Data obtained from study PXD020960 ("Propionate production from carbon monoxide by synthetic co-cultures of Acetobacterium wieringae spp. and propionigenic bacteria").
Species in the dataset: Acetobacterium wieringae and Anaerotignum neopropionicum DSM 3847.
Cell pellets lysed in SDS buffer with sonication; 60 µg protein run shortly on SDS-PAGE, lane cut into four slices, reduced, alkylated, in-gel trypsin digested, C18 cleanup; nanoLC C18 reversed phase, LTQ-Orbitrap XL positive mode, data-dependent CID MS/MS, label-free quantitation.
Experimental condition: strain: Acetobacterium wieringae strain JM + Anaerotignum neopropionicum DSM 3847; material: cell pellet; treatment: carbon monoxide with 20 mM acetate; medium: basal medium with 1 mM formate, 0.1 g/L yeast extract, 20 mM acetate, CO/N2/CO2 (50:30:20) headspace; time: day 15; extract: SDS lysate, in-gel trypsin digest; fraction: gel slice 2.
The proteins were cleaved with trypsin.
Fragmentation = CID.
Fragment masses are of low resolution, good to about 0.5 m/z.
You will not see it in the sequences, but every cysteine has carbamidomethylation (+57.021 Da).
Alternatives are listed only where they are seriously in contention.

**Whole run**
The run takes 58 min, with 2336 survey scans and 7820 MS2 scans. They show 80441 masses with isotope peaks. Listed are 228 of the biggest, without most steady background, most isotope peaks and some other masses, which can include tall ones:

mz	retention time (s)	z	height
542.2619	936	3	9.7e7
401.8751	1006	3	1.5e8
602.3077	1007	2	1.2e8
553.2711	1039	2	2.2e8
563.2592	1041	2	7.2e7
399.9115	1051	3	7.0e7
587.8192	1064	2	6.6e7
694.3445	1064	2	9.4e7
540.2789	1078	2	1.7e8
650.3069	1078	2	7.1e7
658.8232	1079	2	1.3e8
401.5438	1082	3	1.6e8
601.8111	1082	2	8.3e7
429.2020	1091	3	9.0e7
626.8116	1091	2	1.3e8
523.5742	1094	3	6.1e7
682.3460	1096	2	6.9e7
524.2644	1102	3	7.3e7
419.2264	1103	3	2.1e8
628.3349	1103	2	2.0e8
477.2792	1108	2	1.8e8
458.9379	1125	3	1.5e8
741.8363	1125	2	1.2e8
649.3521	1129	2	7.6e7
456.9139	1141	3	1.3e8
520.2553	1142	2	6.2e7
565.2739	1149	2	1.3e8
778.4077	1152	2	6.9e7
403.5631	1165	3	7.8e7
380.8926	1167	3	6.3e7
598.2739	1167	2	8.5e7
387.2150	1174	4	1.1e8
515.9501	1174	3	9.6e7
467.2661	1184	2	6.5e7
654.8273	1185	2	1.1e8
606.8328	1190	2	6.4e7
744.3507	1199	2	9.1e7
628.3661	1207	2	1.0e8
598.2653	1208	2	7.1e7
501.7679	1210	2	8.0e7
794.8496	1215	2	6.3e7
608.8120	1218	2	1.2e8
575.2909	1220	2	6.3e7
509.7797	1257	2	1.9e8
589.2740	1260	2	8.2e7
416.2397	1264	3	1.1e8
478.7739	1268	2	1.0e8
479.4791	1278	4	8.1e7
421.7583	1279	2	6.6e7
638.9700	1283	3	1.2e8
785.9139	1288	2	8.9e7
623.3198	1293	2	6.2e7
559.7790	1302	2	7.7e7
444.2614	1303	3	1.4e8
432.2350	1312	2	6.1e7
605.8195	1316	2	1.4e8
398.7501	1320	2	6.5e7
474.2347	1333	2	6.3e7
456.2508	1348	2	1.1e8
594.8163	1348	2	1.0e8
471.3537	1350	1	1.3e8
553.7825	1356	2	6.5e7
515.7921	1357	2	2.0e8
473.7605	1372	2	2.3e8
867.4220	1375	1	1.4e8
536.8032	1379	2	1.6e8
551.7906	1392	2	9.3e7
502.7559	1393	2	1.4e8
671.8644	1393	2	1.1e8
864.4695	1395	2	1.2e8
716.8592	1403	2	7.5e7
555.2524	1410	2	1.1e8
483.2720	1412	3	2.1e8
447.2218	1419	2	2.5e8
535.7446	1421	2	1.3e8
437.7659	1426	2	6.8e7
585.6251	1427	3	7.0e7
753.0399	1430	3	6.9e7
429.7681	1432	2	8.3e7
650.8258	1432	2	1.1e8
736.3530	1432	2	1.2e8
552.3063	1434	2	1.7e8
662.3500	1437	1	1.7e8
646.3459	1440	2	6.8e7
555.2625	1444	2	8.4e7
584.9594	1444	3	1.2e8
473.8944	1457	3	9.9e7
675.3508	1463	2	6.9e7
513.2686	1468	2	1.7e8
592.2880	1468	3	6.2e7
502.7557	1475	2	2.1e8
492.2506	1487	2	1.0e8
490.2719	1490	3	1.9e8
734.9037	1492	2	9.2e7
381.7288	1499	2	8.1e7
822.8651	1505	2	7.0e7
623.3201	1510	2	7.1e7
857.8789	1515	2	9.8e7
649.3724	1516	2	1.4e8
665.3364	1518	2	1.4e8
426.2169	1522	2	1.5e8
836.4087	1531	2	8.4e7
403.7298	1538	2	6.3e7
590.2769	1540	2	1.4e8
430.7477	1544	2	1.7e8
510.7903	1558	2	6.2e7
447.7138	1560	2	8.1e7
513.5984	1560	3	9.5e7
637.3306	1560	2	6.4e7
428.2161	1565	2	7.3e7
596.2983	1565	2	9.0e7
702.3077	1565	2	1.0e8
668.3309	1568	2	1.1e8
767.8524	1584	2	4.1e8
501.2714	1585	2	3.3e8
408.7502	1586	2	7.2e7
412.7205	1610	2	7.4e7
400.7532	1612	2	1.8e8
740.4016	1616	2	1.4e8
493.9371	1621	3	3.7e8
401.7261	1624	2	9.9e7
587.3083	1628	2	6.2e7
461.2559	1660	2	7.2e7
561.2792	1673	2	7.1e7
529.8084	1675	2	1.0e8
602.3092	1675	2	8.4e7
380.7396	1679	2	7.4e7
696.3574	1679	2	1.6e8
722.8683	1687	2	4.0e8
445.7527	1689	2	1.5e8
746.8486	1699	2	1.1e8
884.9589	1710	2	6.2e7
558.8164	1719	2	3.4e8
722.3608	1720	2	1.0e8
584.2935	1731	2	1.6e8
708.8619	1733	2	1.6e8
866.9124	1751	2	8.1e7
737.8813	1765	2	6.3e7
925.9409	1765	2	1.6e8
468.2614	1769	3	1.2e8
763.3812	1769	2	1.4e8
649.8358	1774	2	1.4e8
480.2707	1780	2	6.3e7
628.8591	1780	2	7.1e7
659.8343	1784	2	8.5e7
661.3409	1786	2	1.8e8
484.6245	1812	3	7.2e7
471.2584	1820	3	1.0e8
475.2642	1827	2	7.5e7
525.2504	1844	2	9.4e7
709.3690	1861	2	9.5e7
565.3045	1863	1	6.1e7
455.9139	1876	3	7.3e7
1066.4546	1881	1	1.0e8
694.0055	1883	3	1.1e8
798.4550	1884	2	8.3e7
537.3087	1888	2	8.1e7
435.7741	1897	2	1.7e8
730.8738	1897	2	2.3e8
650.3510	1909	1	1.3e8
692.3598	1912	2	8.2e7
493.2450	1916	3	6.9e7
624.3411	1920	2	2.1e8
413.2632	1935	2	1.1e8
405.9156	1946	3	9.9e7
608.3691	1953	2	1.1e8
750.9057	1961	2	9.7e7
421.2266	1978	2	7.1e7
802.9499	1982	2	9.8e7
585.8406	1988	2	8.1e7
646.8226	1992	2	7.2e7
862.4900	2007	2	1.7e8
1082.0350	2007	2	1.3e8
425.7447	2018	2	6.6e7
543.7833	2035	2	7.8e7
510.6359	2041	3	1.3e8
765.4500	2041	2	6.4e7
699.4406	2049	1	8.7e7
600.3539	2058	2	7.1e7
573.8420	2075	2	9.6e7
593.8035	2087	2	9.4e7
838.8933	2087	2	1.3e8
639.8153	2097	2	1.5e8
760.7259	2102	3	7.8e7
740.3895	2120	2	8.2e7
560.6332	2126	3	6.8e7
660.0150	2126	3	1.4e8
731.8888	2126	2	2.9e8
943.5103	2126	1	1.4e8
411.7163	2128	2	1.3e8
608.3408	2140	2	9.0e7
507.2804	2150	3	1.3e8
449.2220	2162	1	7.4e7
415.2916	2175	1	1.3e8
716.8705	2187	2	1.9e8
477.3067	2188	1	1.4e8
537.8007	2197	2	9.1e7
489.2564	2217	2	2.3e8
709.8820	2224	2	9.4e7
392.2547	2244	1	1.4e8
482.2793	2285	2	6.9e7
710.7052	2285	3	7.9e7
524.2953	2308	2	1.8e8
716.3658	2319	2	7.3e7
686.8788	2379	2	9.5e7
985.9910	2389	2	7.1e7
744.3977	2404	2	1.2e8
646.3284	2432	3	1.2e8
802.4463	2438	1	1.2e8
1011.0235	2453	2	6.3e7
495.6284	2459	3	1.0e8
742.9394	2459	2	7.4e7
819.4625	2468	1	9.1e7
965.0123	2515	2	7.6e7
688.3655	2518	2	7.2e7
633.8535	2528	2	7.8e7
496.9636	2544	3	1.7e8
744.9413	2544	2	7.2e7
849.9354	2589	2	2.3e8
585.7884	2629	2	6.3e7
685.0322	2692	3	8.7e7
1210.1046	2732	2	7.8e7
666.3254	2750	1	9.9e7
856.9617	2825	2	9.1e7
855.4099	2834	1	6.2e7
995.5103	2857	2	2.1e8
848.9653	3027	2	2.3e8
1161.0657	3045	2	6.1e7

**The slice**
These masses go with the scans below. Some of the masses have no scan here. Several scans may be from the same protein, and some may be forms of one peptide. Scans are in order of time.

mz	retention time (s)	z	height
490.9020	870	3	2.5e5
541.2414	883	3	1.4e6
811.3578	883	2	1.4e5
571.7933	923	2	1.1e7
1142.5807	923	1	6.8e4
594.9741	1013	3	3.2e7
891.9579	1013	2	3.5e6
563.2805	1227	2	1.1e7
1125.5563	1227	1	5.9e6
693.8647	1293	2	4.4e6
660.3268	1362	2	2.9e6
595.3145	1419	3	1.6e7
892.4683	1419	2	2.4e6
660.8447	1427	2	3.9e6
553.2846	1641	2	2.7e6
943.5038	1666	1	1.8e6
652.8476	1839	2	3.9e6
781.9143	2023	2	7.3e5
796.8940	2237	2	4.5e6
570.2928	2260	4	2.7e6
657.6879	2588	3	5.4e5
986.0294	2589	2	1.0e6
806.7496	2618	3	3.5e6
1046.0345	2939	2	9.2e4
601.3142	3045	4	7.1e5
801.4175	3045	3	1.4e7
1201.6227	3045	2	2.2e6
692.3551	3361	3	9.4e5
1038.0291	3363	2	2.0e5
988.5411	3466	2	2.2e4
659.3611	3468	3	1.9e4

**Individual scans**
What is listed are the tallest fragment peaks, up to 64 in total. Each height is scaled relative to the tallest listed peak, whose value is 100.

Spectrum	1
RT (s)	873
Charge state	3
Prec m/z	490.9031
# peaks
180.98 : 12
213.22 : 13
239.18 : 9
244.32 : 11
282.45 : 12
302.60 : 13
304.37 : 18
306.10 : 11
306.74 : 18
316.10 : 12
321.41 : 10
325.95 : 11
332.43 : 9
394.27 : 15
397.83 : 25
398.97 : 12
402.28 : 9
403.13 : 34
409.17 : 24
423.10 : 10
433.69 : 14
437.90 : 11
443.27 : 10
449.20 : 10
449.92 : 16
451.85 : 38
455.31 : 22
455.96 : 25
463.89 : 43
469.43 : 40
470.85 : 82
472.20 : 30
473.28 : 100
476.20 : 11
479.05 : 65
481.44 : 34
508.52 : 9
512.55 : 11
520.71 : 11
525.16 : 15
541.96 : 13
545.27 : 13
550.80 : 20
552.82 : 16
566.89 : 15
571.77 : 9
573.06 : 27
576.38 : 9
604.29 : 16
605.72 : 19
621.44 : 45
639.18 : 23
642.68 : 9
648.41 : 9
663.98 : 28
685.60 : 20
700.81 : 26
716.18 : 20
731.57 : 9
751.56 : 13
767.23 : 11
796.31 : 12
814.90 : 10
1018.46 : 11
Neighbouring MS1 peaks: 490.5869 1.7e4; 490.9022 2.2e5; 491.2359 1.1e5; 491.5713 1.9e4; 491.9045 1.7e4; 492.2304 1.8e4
Candidate: none found

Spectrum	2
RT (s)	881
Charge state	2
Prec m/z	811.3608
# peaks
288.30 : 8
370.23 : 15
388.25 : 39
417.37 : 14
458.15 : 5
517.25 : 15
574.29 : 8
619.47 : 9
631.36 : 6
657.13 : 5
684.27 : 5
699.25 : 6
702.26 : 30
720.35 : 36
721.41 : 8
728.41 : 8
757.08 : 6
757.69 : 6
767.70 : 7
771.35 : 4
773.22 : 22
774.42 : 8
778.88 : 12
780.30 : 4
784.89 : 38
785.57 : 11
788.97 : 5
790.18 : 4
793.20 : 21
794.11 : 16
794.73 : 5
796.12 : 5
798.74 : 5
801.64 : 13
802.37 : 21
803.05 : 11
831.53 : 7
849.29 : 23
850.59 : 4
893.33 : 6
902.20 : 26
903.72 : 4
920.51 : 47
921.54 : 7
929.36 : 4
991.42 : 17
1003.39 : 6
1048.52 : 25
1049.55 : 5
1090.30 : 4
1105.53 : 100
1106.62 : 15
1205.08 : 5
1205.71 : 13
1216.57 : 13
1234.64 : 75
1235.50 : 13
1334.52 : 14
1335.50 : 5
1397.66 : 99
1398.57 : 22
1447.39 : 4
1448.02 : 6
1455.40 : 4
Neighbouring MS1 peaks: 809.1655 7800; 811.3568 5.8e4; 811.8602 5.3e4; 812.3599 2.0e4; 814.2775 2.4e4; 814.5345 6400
Candidate: SHYEGGAAETSDEIR
Confidence in the match: firm
Protein: 3-dehydroquinate dehydratase (aroD, A0A5D0WPI4, Acetobacterium wieringae)
Labelled peaks:
ion	m/z
y_2+	288.30
b_3-H2O+	370.23
b_3+	388.25
y_3+	417.37
b_4+	517.25
b_5+	574.29
y_5+	619.47
b_6+	631.36
b_7-H2O+	684.27
y_13++	699.25
b_7+	702.26
y_6+	720.35
y_6+ isotope	721.41
b_8+	773.22
precursor-H2O++	802.37
y_7-H2O+	831.53
y_7+	849.29
b_9+	902.20
y_8+	920.51
y_8+ isotope	921.54
y_9+	991.42
b_10+	1003.39
y_10+	1048.52
y_10+ isotope	1049.55
b_11+	1090.30
y_11+	1105.53
y_11+ isotope	1106.62
b_12+	1205.71
y_12-H2O+	1216.57
y_12+	1234.64
y_12+ isotope	1235.50
b_13+	1334.52
b_13+ isotope	1335.50
y_13+	1397.66
y_13+ isotope	1398.57

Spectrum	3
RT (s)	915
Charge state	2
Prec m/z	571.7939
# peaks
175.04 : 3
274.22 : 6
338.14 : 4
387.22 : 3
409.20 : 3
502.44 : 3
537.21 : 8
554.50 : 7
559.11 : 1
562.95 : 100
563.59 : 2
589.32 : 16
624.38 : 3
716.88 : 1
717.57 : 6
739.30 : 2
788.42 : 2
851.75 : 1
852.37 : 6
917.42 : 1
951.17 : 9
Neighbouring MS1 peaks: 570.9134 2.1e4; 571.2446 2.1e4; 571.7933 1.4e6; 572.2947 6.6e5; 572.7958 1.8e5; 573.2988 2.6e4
Candidate: QPEAQSDIVR
Confidence in the match: firm
Protein: ATP synthase subunit c (atpE_2, A0A1F2PFR6, Acetobacterium wieringae)
Labelled peaks:
ion	m/z
y_1+	175.04
y_2+	274.22
b_3-NH3+	338.14
y_3+	387.22
b_4-NH3+	409.20
y_4+	502.44
b_5-NH3+	537.21
precursor-H2O++	562.95
y_5+	589.32
b_6-NH3+	624.38
y_6+	717.57
b_7-NH3+	739.30
y_7+	788.42
b_8-NH3+	852.37
y_8+	917.42

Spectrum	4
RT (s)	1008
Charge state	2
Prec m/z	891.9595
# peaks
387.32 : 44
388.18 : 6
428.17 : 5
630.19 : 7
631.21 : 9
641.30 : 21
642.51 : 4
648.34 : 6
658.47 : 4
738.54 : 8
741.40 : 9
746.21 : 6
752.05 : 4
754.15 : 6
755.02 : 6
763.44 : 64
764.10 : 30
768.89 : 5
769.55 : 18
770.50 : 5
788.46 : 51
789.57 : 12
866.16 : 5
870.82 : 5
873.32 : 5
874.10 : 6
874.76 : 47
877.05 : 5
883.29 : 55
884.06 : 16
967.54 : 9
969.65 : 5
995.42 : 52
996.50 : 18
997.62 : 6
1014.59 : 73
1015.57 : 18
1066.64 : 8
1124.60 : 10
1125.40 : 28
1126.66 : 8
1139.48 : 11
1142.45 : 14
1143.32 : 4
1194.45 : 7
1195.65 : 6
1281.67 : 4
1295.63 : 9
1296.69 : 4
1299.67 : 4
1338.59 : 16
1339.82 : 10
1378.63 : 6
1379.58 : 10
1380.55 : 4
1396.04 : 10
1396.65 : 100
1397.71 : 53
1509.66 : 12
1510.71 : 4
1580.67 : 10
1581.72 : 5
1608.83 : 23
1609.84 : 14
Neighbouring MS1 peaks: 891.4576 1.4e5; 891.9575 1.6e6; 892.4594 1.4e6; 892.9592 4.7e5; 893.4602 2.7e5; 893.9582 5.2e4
Compared with scan 3, the neutral mass is about 640.33 Da heavier. The peaks in common include scan 3's y_3+ and y_7+. Moved by the same mass: that scan's y_4+ to 1142.45 (y_10+ here).
Candidate: GAEAVGRQPEAQSDIVR
Confidence in the match: firm
Protein: ATP synthase subunit c (atpE_2, A0A1F2PFR6, Acetobacterium wieringae)
Labelled peaks:
ion	m/z
y_3+	387.32
y_3+ isotope	388.18
b_5+	428.17
b_7+	641.30
a_8+	741.40
y_14++	763.44
b_8+	769.55
y_7+	788.46
y_7+ isotope	789.57
precursor-H2O++	883.29
a_10+	967.54
b_10+	995.42
b_10+ isotope	996.50
y_9+	1014.59
y_9+ isotope	1015.57
b_11+	1066.64
y_10-H2O+	1124.60
y_10+	1142.45
y_10+ isotope	1143.32
b_12+	1194.45
b_12+ isotope	1195.65
y_12-NH3+	1338.59
b_14-H2O+	1378.63
b_14-NH3+	1379.58
b_14-NH3+ isotope	1380.55
b_14+	1396.65
b_14+ isotope	1397.71
b_15+	1509.66
b_15+ isotope	1510.71
b_16+	1608.83
b_16+ isotope	1609.84

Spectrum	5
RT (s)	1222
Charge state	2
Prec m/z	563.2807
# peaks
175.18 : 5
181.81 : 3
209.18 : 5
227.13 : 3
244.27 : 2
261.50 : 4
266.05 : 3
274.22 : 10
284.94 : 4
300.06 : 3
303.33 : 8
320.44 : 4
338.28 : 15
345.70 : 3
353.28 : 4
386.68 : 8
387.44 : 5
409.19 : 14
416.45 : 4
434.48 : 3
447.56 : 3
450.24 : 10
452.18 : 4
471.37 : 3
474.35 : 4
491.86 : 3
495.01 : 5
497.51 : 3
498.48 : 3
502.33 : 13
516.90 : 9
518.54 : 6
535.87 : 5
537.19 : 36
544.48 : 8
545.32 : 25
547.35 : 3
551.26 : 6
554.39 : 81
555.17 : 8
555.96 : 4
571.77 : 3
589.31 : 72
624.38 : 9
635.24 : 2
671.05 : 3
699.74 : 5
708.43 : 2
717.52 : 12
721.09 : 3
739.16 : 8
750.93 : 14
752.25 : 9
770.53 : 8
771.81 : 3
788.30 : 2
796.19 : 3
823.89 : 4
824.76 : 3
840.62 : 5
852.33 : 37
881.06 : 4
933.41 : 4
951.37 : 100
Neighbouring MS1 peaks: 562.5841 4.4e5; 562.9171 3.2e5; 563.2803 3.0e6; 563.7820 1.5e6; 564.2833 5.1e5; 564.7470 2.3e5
Against scan 3, this peptide measures about 17.03 Da lighter. Recurring here: that scan's y_1+, y_2+, y_4+, y_5+, y_6+ and y_7+.
Candidate: [-17.0265]-QPEAQSDIVR
Confidence in the match: firm
Protein: ATP synthase subunit c (atpE_2, A0A1F2PFR6, Acetobacterium wieringae)
Labelled peaks:
ion	m/z
y_1+	175.18
b_2+	209.18
y_2+	274.22
b_3+	338.28
b_4+	409.19
y_8-H2O++	450.24
y_4+	502.33
b_5+	537.19
precursor-H2O++	554.39
y_5+	589.31
b_6+	624.38
y_6+	717.52
b_7+	739.16
y_7-H2O+	770.53
y_7+	788.30
b_8+	852.33
b_9-H2O+	933.41
b_9+	951.37

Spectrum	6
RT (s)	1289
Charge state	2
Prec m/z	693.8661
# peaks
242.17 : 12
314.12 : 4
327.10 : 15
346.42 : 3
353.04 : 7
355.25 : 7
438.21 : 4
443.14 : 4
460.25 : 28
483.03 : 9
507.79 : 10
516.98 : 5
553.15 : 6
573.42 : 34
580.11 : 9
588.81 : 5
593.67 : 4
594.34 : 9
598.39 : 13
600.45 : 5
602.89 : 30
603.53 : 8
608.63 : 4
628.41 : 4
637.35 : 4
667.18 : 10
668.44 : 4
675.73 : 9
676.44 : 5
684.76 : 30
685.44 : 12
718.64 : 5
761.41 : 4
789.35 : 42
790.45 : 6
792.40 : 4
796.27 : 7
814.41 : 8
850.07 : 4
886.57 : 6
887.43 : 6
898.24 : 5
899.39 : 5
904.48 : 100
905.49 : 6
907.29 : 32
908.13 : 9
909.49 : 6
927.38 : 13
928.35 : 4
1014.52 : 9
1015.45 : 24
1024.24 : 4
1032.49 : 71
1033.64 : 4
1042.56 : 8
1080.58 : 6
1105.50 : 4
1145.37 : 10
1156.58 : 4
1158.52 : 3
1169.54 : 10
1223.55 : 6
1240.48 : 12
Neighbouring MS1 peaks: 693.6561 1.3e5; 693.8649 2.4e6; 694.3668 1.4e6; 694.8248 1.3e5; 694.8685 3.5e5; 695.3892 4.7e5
Candidate: LGALQDSEINQAK
Confidence in the match: firm
Protein: Tyrosine--tRNA ligase (tyrS, A0A136WDB7, Anaerotignum neopropionicum)
Labelled peaks:
ion	m/z
b_3+	242.17
a_4+	327.10
b_4+	355.25
y_4-NH3+	443.14
y_4+	460.25
b_5+	483.03
y_9-H2O++	507.79
y_9++	516.98
y_5+	573.42
b_6-H2O+	580.11
b_6+	598.39
y_12++	637.35
b_7-H2O+	667.18
b_7-NH3+	668.44
precursor-H2O++	684.76
y_7+	789.35
y_7+ isotope	790.45
b_8-H2O+	796.27
b_8+	814.41
y_8+	904.48
y_8+ isotope	905.49
b_9-H2O+	909.49
b_9+	927.38
b_9+ isotope	928.35
y_9-H2O+	1014.52
y_9-NH3+	1015.45
y_9+	1032.49
y_9+ isotope	1033.64
y_10+	1145.37
b_11+	1169.54
b_12-NH3+	1223.55
b_12+	1240.48

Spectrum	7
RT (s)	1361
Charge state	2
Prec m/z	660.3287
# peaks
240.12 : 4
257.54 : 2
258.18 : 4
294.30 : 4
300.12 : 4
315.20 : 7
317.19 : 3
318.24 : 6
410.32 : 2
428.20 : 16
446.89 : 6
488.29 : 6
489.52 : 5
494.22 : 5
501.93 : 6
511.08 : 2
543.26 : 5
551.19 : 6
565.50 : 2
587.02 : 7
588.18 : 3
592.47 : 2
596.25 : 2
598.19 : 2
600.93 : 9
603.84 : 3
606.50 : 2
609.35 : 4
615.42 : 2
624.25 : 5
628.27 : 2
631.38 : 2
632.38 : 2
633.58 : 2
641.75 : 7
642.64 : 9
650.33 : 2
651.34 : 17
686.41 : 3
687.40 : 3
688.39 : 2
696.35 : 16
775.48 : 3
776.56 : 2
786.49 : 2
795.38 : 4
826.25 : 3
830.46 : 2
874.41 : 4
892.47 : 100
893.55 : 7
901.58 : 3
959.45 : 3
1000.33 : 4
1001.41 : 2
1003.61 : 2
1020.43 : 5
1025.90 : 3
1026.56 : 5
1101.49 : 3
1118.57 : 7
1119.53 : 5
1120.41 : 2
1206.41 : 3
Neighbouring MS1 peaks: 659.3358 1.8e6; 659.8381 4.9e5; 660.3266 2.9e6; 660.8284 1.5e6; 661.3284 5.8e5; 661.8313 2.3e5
Candidate: IGEQPVSDAEFK
Confidence in the match: firm
Protein: Tyrosine--tRNA ligase (tyrS, A0A136WDB7, Anaerotignum neopropionicum)
Labelled peaks:
ion	m/z
y_2+	294.30
b_3+	300.12
b_4-H2O+	410.32
b_4+	428.20
y_4+	494.22
y_11++	603.84
y_5+	609.35
b_6+	624.25
precursor-H2O++	651.34
y_6+	696.35
y_7+	795.38
y_8-H2O+	874.41
y_8+	892.47
y_8+ isotope	893.55
y_9+	1020.43
b_10+	1026.56

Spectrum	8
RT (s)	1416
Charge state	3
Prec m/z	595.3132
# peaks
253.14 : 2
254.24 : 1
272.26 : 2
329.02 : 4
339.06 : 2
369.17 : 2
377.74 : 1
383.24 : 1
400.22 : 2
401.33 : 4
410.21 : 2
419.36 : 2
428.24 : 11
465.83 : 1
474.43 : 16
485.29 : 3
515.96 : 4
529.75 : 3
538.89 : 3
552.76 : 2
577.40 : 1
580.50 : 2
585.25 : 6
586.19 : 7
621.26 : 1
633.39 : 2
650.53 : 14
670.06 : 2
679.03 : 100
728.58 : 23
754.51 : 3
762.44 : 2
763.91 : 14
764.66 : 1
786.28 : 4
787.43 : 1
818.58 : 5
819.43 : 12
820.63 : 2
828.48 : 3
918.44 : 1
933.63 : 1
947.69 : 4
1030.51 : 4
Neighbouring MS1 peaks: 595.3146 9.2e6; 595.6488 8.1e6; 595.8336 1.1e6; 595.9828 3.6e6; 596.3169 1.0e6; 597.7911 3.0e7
Candidate: GAEAVGIRPDSQSDIIR
Confidence in the match: firm
Protein: a variant or close relative of ATP synthase subunit c (atpE_2, A0A1F2PFR6, Acetobacterium wieringae)
Labelled peaks:
ion	m/z
y_3+	401.33
b_5+	428.24
b_6+	485.29
y_9++	515.96
y_11++	650.53
y_12-H2O++	670.06
y_12++	679.03
y_13++	728.58
b_8+	754.51
y_14++	763.91
y_7+	818.58
y_15-H2O++	819.43
y_15++	828.48
y_9+	1030.51

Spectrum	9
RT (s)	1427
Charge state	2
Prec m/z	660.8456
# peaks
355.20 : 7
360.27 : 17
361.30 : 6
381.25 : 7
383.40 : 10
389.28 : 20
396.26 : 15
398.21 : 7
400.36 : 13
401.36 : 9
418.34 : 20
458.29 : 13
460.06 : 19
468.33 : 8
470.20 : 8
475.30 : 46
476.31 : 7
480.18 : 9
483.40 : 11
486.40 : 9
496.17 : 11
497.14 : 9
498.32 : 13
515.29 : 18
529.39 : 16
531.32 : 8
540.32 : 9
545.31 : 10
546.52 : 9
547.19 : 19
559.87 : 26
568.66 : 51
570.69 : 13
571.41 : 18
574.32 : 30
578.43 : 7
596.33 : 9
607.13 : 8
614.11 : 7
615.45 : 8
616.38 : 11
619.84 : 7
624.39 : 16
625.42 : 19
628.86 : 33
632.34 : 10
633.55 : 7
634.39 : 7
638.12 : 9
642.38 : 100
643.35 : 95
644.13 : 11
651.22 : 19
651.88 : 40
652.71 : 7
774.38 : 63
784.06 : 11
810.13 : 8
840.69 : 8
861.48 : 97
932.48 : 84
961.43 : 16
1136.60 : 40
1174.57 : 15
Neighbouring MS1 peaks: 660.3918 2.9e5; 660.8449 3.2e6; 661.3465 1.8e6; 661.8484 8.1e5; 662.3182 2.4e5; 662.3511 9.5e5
Candidate: ALGM[+15.9949]ASISVDNVK
Confidence in the match: firm
Protein: Chemotaxis protein (FXB42_07805, A0A5D0WQ12, Acetobacterium wieringae)
Labelled peaks:
ion	m/z
y_3+	360.27
b_4+	389.28
y_4+	475.30
y_4+ isotope	476.31
y_10-H2O++	531.32
y_10++	540.32
b_6+	547.19
y_11++	568.66
y_5+	574.32
y_12++	625.42
a_7+	632.34
b_7-H2O+	642.38
precursor-H2O++	651.88
y_7+	774.38
y_8+	861.48
y_9+	932.48
b_10+	961.43
y_11+	1136.60
b_12+	1174.57

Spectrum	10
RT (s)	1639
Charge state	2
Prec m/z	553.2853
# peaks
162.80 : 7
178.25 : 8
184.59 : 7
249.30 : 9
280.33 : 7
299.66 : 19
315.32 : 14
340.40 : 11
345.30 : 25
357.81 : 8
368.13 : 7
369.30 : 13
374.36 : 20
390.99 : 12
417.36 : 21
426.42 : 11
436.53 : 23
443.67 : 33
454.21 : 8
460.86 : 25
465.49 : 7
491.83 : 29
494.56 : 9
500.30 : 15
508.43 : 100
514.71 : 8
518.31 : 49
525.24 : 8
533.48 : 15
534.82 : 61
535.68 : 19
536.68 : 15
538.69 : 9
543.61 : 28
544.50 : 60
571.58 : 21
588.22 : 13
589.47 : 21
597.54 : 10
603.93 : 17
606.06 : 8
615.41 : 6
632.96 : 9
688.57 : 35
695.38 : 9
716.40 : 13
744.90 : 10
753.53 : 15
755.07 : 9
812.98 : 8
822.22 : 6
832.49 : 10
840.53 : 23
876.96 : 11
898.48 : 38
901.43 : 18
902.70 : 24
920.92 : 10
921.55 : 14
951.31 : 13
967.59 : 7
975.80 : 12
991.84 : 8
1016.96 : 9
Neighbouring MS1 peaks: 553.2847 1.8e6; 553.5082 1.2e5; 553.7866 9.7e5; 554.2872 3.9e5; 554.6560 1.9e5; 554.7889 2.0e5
Candidate: GFNVVADEVR
Confidence in the match: firm
Protein: Chemotaxis protein (FXB42_07805, A0A5D0WQ12, Acetobacterium wieringae)
Labelled peaks:
ion	m/z
b_5-NH3+ or y_4-H2O+	500.30
y_4+	518.31
precursor-H2O++	544.50
b_6+	588.22
y_5+	589.47
y_6+	688.57
b_8+	832.49
y_8+	901.43

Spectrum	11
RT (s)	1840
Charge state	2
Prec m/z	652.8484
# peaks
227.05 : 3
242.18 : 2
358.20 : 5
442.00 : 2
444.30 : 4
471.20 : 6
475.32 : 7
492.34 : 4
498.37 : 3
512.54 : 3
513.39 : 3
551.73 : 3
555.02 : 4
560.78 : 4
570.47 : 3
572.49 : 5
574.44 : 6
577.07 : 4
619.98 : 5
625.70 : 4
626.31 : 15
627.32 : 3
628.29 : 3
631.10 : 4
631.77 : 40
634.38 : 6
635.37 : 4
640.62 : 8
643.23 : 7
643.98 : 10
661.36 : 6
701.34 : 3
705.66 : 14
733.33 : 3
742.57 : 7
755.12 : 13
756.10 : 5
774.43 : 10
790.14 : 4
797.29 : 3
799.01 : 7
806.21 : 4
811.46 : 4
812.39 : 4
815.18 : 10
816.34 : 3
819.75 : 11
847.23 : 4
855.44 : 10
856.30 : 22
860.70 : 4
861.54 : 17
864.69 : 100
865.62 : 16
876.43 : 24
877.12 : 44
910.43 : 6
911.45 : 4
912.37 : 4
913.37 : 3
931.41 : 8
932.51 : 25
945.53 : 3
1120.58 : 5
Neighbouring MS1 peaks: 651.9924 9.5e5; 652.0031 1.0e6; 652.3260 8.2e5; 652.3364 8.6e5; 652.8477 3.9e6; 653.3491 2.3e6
Relative to scan 9, the neutral mass is about 15.99 Da lighter. Recurring here: that scan's y_4+, y_5+, y_7+, y_8+ and y_9+. Shifted by that mass: scan 9's b_10+ to 945.53, y_11+ to 1120.58.
Candidate: ALGMASISVDNVK
Confidence in the match: firm
Protein: Chemotaxis protein (FXB42_07805, A0A5D0WQ12, Acetobacterium wieringae)
Labelled peaks:
ion	m/z
b_3+	242.18
b_5+	444.30
y_4+	475.32
b_6-H2O+	513.39
y_5+	574.44
b_7-H2O+	626.31
b_7-H2O+ isotope	627.32
precursor-H2O++	643.98
y_6+	661.36
y_7+	774.43
b_9-H2O+	812.39
y_8+	861.54
y_9+	932.51
b_10+	945.53
y_11+	1120.58

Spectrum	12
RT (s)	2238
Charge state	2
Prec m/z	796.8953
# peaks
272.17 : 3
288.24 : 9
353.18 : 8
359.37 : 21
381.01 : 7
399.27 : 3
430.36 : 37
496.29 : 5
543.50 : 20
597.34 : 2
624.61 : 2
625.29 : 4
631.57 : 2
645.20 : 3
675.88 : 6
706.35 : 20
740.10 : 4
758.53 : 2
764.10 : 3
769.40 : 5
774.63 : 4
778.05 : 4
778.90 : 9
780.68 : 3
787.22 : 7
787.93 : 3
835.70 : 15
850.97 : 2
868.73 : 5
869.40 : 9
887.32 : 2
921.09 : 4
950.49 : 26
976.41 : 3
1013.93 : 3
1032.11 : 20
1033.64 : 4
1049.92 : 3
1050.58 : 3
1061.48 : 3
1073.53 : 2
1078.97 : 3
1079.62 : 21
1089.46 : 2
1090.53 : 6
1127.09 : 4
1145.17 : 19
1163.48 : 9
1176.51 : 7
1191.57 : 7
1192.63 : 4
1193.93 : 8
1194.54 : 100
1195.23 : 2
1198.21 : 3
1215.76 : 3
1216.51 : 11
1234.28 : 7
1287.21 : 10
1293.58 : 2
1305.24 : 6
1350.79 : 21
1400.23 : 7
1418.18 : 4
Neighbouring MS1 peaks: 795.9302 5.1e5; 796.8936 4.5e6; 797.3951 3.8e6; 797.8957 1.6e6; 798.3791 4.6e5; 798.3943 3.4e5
Candidate: EIGVDEDEYIAALR
Confidence in the match: firm
Protein: Chemotaxis protein (FXB42_07805, A0A5D0WQ12, Acetobacterium wieringae)
Labelled peaks:
ion	m/z
a_3+	272.17
y_2+	288.24
y_3+	359.37
b_4+	399.27
y_4+	430.36
b_5-H2O+	496.29
y_5+	543.50
b_6-H2O+	625.29
y_12++	675.88
y_6+	706.35
b_7+	758.53
precursor-H2O++	787.93
y_7+	835.70
b_8-H2O+	869.40
b_8+	887.32
y_8+	950.49
b_9+	1050.58
y_9-H2O+	1061.48
y_9+	1079.62
b_10+	1163.48
y_10-H2O+	1176.51
y_10+	1194.54
b_11-H2O+	1216.51
y_11+	1293.58
y_12+	1350.79

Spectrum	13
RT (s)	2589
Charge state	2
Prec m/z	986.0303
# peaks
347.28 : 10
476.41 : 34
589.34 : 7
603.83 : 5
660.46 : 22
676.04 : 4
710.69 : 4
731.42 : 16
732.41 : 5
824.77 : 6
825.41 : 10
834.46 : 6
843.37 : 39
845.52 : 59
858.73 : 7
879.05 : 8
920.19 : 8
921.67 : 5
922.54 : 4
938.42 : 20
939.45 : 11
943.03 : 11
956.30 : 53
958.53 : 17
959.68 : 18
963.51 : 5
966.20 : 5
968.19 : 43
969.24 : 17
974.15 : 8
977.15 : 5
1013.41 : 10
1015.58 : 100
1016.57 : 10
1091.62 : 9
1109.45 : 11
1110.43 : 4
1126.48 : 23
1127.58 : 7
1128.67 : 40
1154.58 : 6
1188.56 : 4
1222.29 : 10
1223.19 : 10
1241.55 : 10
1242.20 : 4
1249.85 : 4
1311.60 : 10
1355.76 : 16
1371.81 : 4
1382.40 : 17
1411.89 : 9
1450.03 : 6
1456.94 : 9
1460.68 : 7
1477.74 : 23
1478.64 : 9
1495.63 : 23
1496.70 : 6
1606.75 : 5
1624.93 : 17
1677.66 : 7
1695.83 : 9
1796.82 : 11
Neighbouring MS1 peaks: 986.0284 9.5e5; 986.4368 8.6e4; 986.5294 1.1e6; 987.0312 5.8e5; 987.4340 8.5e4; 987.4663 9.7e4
Candidate: DVATQTNLLGLNAAIEATR
Confidence in the match: firm
Protein: Chemotaxis protein (FXB42_07805, A0A5D0WQ12, Acetobacterium wieringae)
Labelled peaks:
ion	m/z
y_3+	347.28
y_4+	476.41
y_5+	589.34
y_6+	660.46
y_7+	731.42
y_7+ isotope	732.41
b_8-H2O+	825.41
y_16-H2O++	834.46
b_8+	843.37
y_8+	845.52
y_17++	879.05
b_9-H2O+	938.42
b_9+	956.30
y_9+	958.53
precursor-H2O++	977.15
b_10+	1013.41
y_10+	1015.58
y_10+ isotope	1016.57
b_11-NH3+	1109.45
b_11-NH3+ isotope	1110.43
b_11+	1126.48
b_11+ isotope	1127.58
y_11+	1128.67
y_12+	1241.55
b_13+	1311.60
y_13+	1355.76
y_14+	1456.94
b_15-H2O+	1477.74
b_15-H2O+ isotope	1478.64
b_15+	1495.63
b_15+ isotope	1496.70
b_16-H2O+	1606.75
b_16+	1624.93
b_17+	1695.83
b_18+	1796.82

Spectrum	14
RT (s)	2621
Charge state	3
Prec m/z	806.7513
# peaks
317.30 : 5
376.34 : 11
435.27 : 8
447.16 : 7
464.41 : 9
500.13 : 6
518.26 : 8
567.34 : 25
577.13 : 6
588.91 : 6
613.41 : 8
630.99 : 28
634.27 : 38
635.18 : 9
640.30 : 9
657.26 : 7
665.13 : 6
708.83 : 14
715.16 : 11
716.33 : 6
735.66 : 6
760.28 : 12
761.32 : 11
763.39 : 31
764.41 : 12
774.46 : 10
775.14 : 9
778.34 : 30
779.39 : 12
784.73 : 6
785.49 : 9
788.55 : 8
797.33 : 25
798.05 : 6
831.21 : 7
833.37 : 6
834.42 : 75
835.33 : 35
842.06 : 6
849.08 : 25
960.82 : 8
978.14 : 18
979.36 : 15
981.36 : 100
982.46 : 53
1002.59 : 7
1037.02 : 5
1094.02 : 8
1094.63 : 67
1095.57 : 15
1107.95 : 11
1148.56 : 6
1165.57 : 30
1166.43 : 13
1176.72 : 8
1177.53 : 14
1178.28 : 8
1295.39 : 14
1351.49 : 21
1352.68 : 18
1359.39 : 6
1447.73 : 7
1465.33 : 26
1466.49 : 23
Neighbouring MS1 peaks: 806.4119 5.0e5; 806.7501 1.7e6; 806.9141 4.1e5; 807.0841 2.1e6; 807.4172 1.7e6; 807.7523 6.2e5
Candidate: ACSAIGAGIAM[+15.9949]IAGVGPGIGQGFAAGK
Confidence in the match: tentative
Protein: ATP synthase subunit c (atpE_2, A0A1F2PFR6, Acetobacterium wieringae), if the peptide is right
Labelled peaks:
ion	m/z
b_7-H2O+	613.41
b_14++	630.99
b_16++	708.83
b_19-H2O++	833.37
y_11+	1002.59
b_23++	1037.02
y_25++	1094.02
b_25++	1107.95

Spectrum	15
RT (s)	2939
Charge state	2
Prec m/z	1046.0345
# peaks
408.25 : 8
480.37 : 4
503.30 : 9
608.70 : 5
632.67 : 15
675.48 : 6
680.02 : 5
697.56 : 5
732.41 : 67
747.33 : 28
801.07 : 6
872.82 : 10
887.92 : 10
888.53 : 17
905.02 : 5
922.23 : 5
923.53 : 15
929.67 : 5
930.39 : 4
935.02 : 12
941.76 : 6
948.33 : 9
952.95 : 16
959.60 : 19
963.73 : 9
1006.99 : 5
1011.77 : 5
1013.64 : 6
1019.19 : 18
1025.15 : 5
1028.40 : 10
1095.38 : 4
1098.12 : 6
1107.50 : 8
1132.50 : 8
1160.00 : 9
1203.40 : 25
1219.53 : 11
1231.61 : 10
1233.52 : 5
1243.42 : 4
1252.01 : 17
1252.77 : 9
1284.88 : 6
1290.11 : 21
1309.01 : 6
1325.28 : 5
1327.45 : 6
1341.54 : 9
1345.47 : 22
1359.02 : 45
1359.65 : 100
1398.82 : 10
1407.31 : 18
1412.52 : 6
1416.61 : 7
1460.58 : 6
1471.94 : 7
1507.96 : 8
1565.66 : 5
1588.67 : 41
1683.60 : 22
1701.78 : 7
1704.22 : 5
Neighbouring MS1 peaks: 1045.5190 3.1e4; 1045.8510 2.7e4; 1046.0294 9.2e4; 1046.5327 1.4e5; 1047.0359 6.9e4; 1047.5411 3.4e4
Candidate: ACSAIGAGIAM[+15.9949]IAGVGPGIGQGF
Confidence in the match: good
Protein: ATP synthase subunit c (atpE_2, A0A1F2PFR6, Acetobacterium wieringae)
Labelled peaks:
ion	m/z
y_4+	408.25
b_5+ or y_5-H2O+	503.30
y_7+	675.48
y_8+	732.41
y_10+	888.53
y_11+	959.60
b_11+	1019.19
b_12+	1132.50
b_13+	1203.40
y_13+	1219.53
b_15-H2O+	1341.54
b_15+	1359.65
b_16-H2O+	1398.82
b_16+	1416.61
y_16+	1460.58
y_18+	1588.67
b_19+	1683.60
y_19+	1701.78

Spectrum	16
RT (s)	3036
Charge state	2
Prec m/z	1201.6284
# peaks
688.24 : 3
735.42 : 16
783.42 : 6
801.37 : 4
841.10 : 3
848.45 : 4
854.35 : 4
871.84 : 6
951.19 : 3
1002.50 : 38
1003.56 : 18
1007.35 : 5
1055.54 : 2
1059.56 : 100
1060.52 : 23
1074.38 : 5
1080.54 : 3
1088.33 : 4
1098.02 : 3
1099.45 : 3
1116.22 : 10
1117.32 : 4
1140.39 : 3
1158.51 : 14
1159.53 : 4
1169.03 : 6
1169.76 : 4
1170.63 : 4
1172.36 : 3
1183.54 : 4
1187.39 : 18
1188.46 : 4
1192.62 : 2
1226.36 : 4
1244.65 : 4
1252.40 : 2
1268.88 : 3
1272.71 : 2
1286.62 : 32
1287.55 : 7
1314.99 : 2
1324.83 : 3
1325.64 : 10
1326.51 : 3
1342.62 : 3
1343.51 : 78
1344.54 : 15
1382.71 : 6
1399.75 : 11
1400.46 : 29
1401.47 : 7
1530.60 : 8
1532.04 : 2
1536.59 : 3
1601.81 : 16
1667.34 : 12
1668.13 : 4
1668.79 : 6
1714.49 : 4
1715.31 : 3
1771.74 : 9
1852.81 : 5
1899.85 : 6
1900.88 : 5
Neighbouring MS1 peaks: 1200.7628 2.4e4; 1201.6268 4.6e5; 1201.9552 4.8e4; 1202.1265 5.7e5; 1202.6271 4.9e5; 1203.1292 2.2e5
Compared with scan 15, this peptide measures about 311.19 Da heavier. Moved by the same mass: scan 15's y_13+ to 1530.60 (y_17+ here), y_16+ to 1771.74 (y_20+ here), y_18+ to 1899.85 (y_22+ here).
Candidate: ACSAIGAGIAMIAGVGPGIGQGFAAGK
Confidence in the match: firm
Protein: ATP synthase subunit c (atpE_2, A0A1F2PFR6, Acetobacterium wieringae)
Labelled peaks:
ion	m/z
b_8+	688.24
y_8+	735.42
b_9-H2O+	783.42
y_9+	848.45
b_10-H2O+	854.35
y_11+	1002.50
y_11+ isotope	1003.56
y_12+	1059.56
y_12+ isotope	1060.52
a_12+	1088.33
b_12+	1116.22
b_12+ isotope	1117.32
y_13+	1158.51
b_13+	1187.39
b_13+ isotope	1188.46
precursor-H2O++	1192.62
b_14-H2O+	1226.36
b_14+	1244.65
y_15+	1286.62
y_15+ isotope	1287.55
b_15-H2O+	1325.64
b_15-H2O+ isotope	1326.51
b_15+	1343.51
b_15+ isotope	1344.54
y_16+	1399.75
b_16+	1400.46
b_16+ isotope	1401.47
y_17+	1530.60
b_18-H2O+	1536.59
y_18+	1601.81
y_20+	1771.74
b_21+	1852.81
y_22+	1899.85
y_22+ isotope	1900.88

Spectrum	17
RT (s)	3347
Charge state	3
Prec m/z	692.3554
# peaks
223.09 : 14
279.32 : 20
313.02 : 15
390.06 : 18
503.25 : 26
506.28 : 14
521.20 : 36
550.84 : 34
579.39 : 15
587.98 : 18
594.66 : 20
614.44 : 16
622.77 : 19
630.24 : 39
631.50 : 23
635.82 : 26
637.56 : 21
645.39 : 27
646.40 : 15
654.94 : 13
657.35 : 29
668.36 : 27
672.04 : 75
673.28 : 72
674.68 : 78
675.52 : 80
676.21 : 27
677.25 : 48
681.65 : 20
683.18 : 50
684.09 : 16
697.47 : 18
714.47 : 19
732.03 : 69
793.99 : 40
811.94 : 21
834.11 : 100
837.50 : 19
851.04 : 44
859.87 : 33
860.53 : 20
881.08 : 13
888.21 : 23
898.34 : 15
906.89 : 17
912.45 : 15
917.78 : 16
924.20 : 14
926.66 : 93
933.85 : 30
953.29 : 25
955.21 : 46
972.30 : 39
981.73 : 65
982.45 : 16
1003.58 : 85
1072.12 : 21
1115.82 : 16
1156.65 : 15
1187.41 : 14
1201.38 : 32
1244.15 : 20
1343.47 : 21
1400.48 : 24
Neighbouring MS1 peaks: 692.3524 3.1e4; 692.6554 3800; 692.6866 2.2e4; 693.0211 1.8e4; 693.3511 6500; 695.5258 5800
Candidate: ACSAIGAGIAMIAGVGPGIGQGF
Confidence in the match: good
Protein: ATP synthase subunit c (atpE_2, A0A1F2PFR6, Acetobacterium wieringae)
Labelled peaks:
ion	m/z
y_2+	223.09
b_4+ or y_4-H2O+	390.06
b_5+	503.25
y_5+	521.20
b_13++	594.66
b_14++	622.77
b_7+	631.50
y_7-H2O+	657.35
y_7+	675.52
y_8-H2O+	714.47
b_22++	955.21
b_11+	1003.58

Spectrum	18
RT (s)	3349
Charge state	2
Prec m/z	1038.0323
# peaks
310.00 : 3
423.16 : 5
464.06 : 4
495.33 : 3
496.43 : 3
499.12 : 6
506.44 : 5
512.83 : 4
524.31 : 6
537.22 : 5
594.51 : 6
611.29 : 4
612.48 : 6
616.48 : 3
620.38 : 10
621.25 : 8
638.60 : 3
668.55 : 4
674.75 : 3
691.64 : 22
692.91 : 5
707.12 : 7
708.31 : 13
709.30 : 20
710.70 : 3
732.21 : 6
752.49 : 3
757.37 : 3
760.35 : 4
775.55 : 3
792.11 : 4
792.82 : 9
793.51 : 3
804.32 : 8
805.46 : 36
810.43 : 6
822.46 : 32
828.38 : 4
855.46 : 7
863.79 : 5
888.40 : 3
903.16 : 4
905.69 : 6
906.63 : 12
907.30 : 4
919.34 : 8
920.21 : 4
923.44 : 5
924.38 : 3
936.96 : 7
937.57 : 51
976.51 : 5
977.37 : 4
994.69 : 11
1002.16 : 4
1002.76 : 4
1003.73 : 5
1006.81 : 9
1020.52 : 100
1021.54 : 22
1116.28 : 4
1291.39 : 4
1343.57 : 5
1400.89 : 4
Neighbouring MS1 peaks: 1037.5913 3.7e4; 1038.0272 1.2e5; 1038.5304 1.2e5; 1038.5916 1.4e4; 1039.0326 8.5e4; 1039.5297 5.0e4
Candidate: no peptide assigned

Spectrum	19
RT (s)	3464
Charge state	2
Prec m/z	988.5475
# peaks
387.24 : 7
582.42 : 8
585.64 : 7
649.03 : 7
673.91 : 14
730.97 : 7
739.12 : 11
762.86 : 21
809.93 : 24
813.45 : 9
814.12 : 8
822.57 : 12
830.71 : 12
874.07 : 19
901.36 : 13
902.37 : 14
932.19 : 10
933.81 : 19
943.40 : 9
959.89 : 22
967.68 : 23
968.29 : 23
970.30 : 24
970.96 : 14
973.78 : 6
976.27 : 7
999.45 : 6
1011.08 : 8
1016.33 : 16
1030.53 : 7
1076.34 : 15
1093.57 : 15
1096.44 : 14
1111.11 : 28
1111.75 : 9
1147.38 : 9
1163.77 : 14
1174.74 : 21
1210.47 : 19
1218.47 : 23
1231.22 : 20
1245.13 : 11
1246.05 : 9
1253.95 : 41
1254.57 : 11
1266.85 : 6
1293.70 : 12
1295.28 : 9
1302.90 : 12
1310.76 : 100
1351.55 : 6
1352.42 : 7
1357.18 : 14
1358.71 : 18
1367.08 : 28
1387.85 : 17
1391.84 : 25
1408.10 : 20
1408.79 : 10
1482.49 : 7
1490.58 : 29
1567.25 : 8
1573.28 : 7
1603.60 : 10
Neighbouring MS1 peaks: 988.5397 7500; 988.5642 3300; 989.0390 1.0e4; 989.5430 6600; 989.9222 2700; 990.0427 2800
Candidate: AVTDVVNNFSVQIESLIK
Confidence in the match: good
Protein: Chemotaxis protein (FXB42_07805, A0A5D0WQ12, Acetobacterium wieringae)
Labelled peaks:
ion	m/z
b_4+	387.24
y_10++	582.42
b_8+ or y_7-NH3+	813.45
b_9-NH3+	943.40
y_9-NH3+	999.45
y_9+	1016.33
b_10-NH3+	1030.53
y_10+	1163.77
b_13+	1387.85
y_12+	1391.84
y_13+	1490.58
b_15+	1603.60

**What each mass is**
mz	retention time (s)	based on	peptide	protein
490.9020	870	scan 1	unlabelled	-
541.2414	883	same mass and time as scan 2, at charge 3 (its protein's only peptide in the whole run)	SHYEGGAAETSDEIR	aroD (rests on one peptide)
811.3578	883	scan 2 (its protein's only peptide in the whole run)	SHYEGGAAETSDEIR	aroD (rests on one peptide)
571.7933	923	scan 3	QPEAQSDIVR	ATP synthase subunit c (A0A1F2PFR6)
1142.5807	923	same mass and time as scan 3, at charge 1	QPEAQSDIVR	ATP synthase subunit c (A0A1F2PFR6)
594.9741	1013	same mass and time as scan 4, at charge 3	GAEAVGRQPEAQSDIVR	ATP synthase subunit c (A0A1F2PFR6)
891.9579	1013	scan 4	GAEAVGRQPEAQSDIVR	ATP synthase subunit c (A0A1F2PFR6)
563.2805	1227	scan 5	[-17.0265]-QPEAQSDIVR	ATP synthase subunit c (A0A1F2PFR6)
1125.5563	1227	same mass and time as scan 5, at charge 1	[-17.0265]-QPEAQSDIVR	ATP synthase subunit c (A0A1F2PFR6)
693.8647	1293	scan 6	LGALQDSEINQAK	tyrS
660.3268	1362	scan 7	IGEQPVSDAEFK	tyrS
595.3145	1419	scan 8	GAEAVGIRPDSQSDIIR	a variant or close relative of ATP synthase subunit c (A0A1F2PFR6)
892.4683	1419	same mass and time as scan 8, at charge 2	GAEAVGIRPDSQSDIIR	a variant or close relative of ATP synthase subunit c (A0A1F2PFR6)
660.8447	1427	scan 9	ALGM[+15.9949]ASISVDNVK	Chemotaxis protein (A0A5D0WQ12)
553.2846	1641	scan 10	GFNVVADEVR	Chemotaxis protein (A0A5D0WQ12)
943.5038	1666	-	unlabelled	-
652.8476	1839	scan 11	ALGMASISVDNVK	Chemotaxis protein (A0A5D0WQ12)
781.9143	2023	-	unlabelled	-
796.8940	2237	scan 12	EIGVDEDEYIAALR	Chemotaxis protein (A0A5D0WQ12)
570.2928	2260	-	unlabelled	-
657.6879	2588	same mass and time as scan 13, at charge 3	DVATQTNLLGLNAAIEATR	Chemotaxis protein (A0A5D0WQ12)
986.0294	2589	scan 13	DVATQTNLLGLNAAIEATR	Chemotaxis protein (A0A5D0WQ12)
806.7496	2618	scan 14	ACSAIGAGIAM[+15.9949]IAGVGPGIGQGFAAGK (uncertain)	ATP synthase subunit c (A0A1F2PFR6), if the peptide is right
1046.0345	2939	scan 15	ACSAIGAGIAM[+15.9949]IAGVGPGIGQGF	ATP synthase subunit c (A0A1F2PFR6)
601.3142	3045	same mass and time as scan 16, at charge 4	ACSAIGAGIAMIAGVGPGIGQGFAAGK	ATP synthase subunit c (A0A1F2PFR6)
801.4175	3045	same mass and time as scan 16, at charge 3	ACSAIGAGIAMIAGVGPGIGQGFAAGK	ATP synthase subunit c (A0A1F2PFR6)
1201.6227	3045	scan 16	ACSAIGAGIAMIAGVGPGIGQGFAAGK	ATP synthase subunit c (A0A1F2PFR6)
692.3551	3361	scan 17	ACSAIGAGIAMIAGVGPGIGQGF	ATP synthase subunit c (A0A1F2PFR6)
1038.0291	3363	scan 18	unlabelled	-
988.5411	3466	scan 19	AVTDVVNNFSVQIESLIK	Chemotaxis protein (A0A5D0WQ12)
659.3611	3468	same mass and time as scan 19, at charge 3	AVTDVVNNFSVQIESLIK	Chemotaxis protein (A0A5D0WQ12)

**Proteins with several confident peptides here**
- Scans 3, 4, 5, 8, 15, 16 and 17: 5 peptides of ATP synthase subunit c (atpE_2, A0A1F2PFR6, Acetobacterium wieringae) or of its close relatives. Scan 14 may belong here too.
- Scans 6 and 7: 2 peptides of Tyrosine--tRNA ligase (tyrS, A0A136WDB7, Anaerotignum neopropionicum). These scans cover residues 280-292 and 372-383 of its 409 residues.
- Scans 9, 10, 11, 12, 13 and 19: 5 peptides of Chemotaxis protein (FXB42_07805, A0A5D0WQ12, Acetobacterium wieringae). These scans cover residues 28-40, 131-144, 199-216, 244-262 and 269-278 of its 352 residues.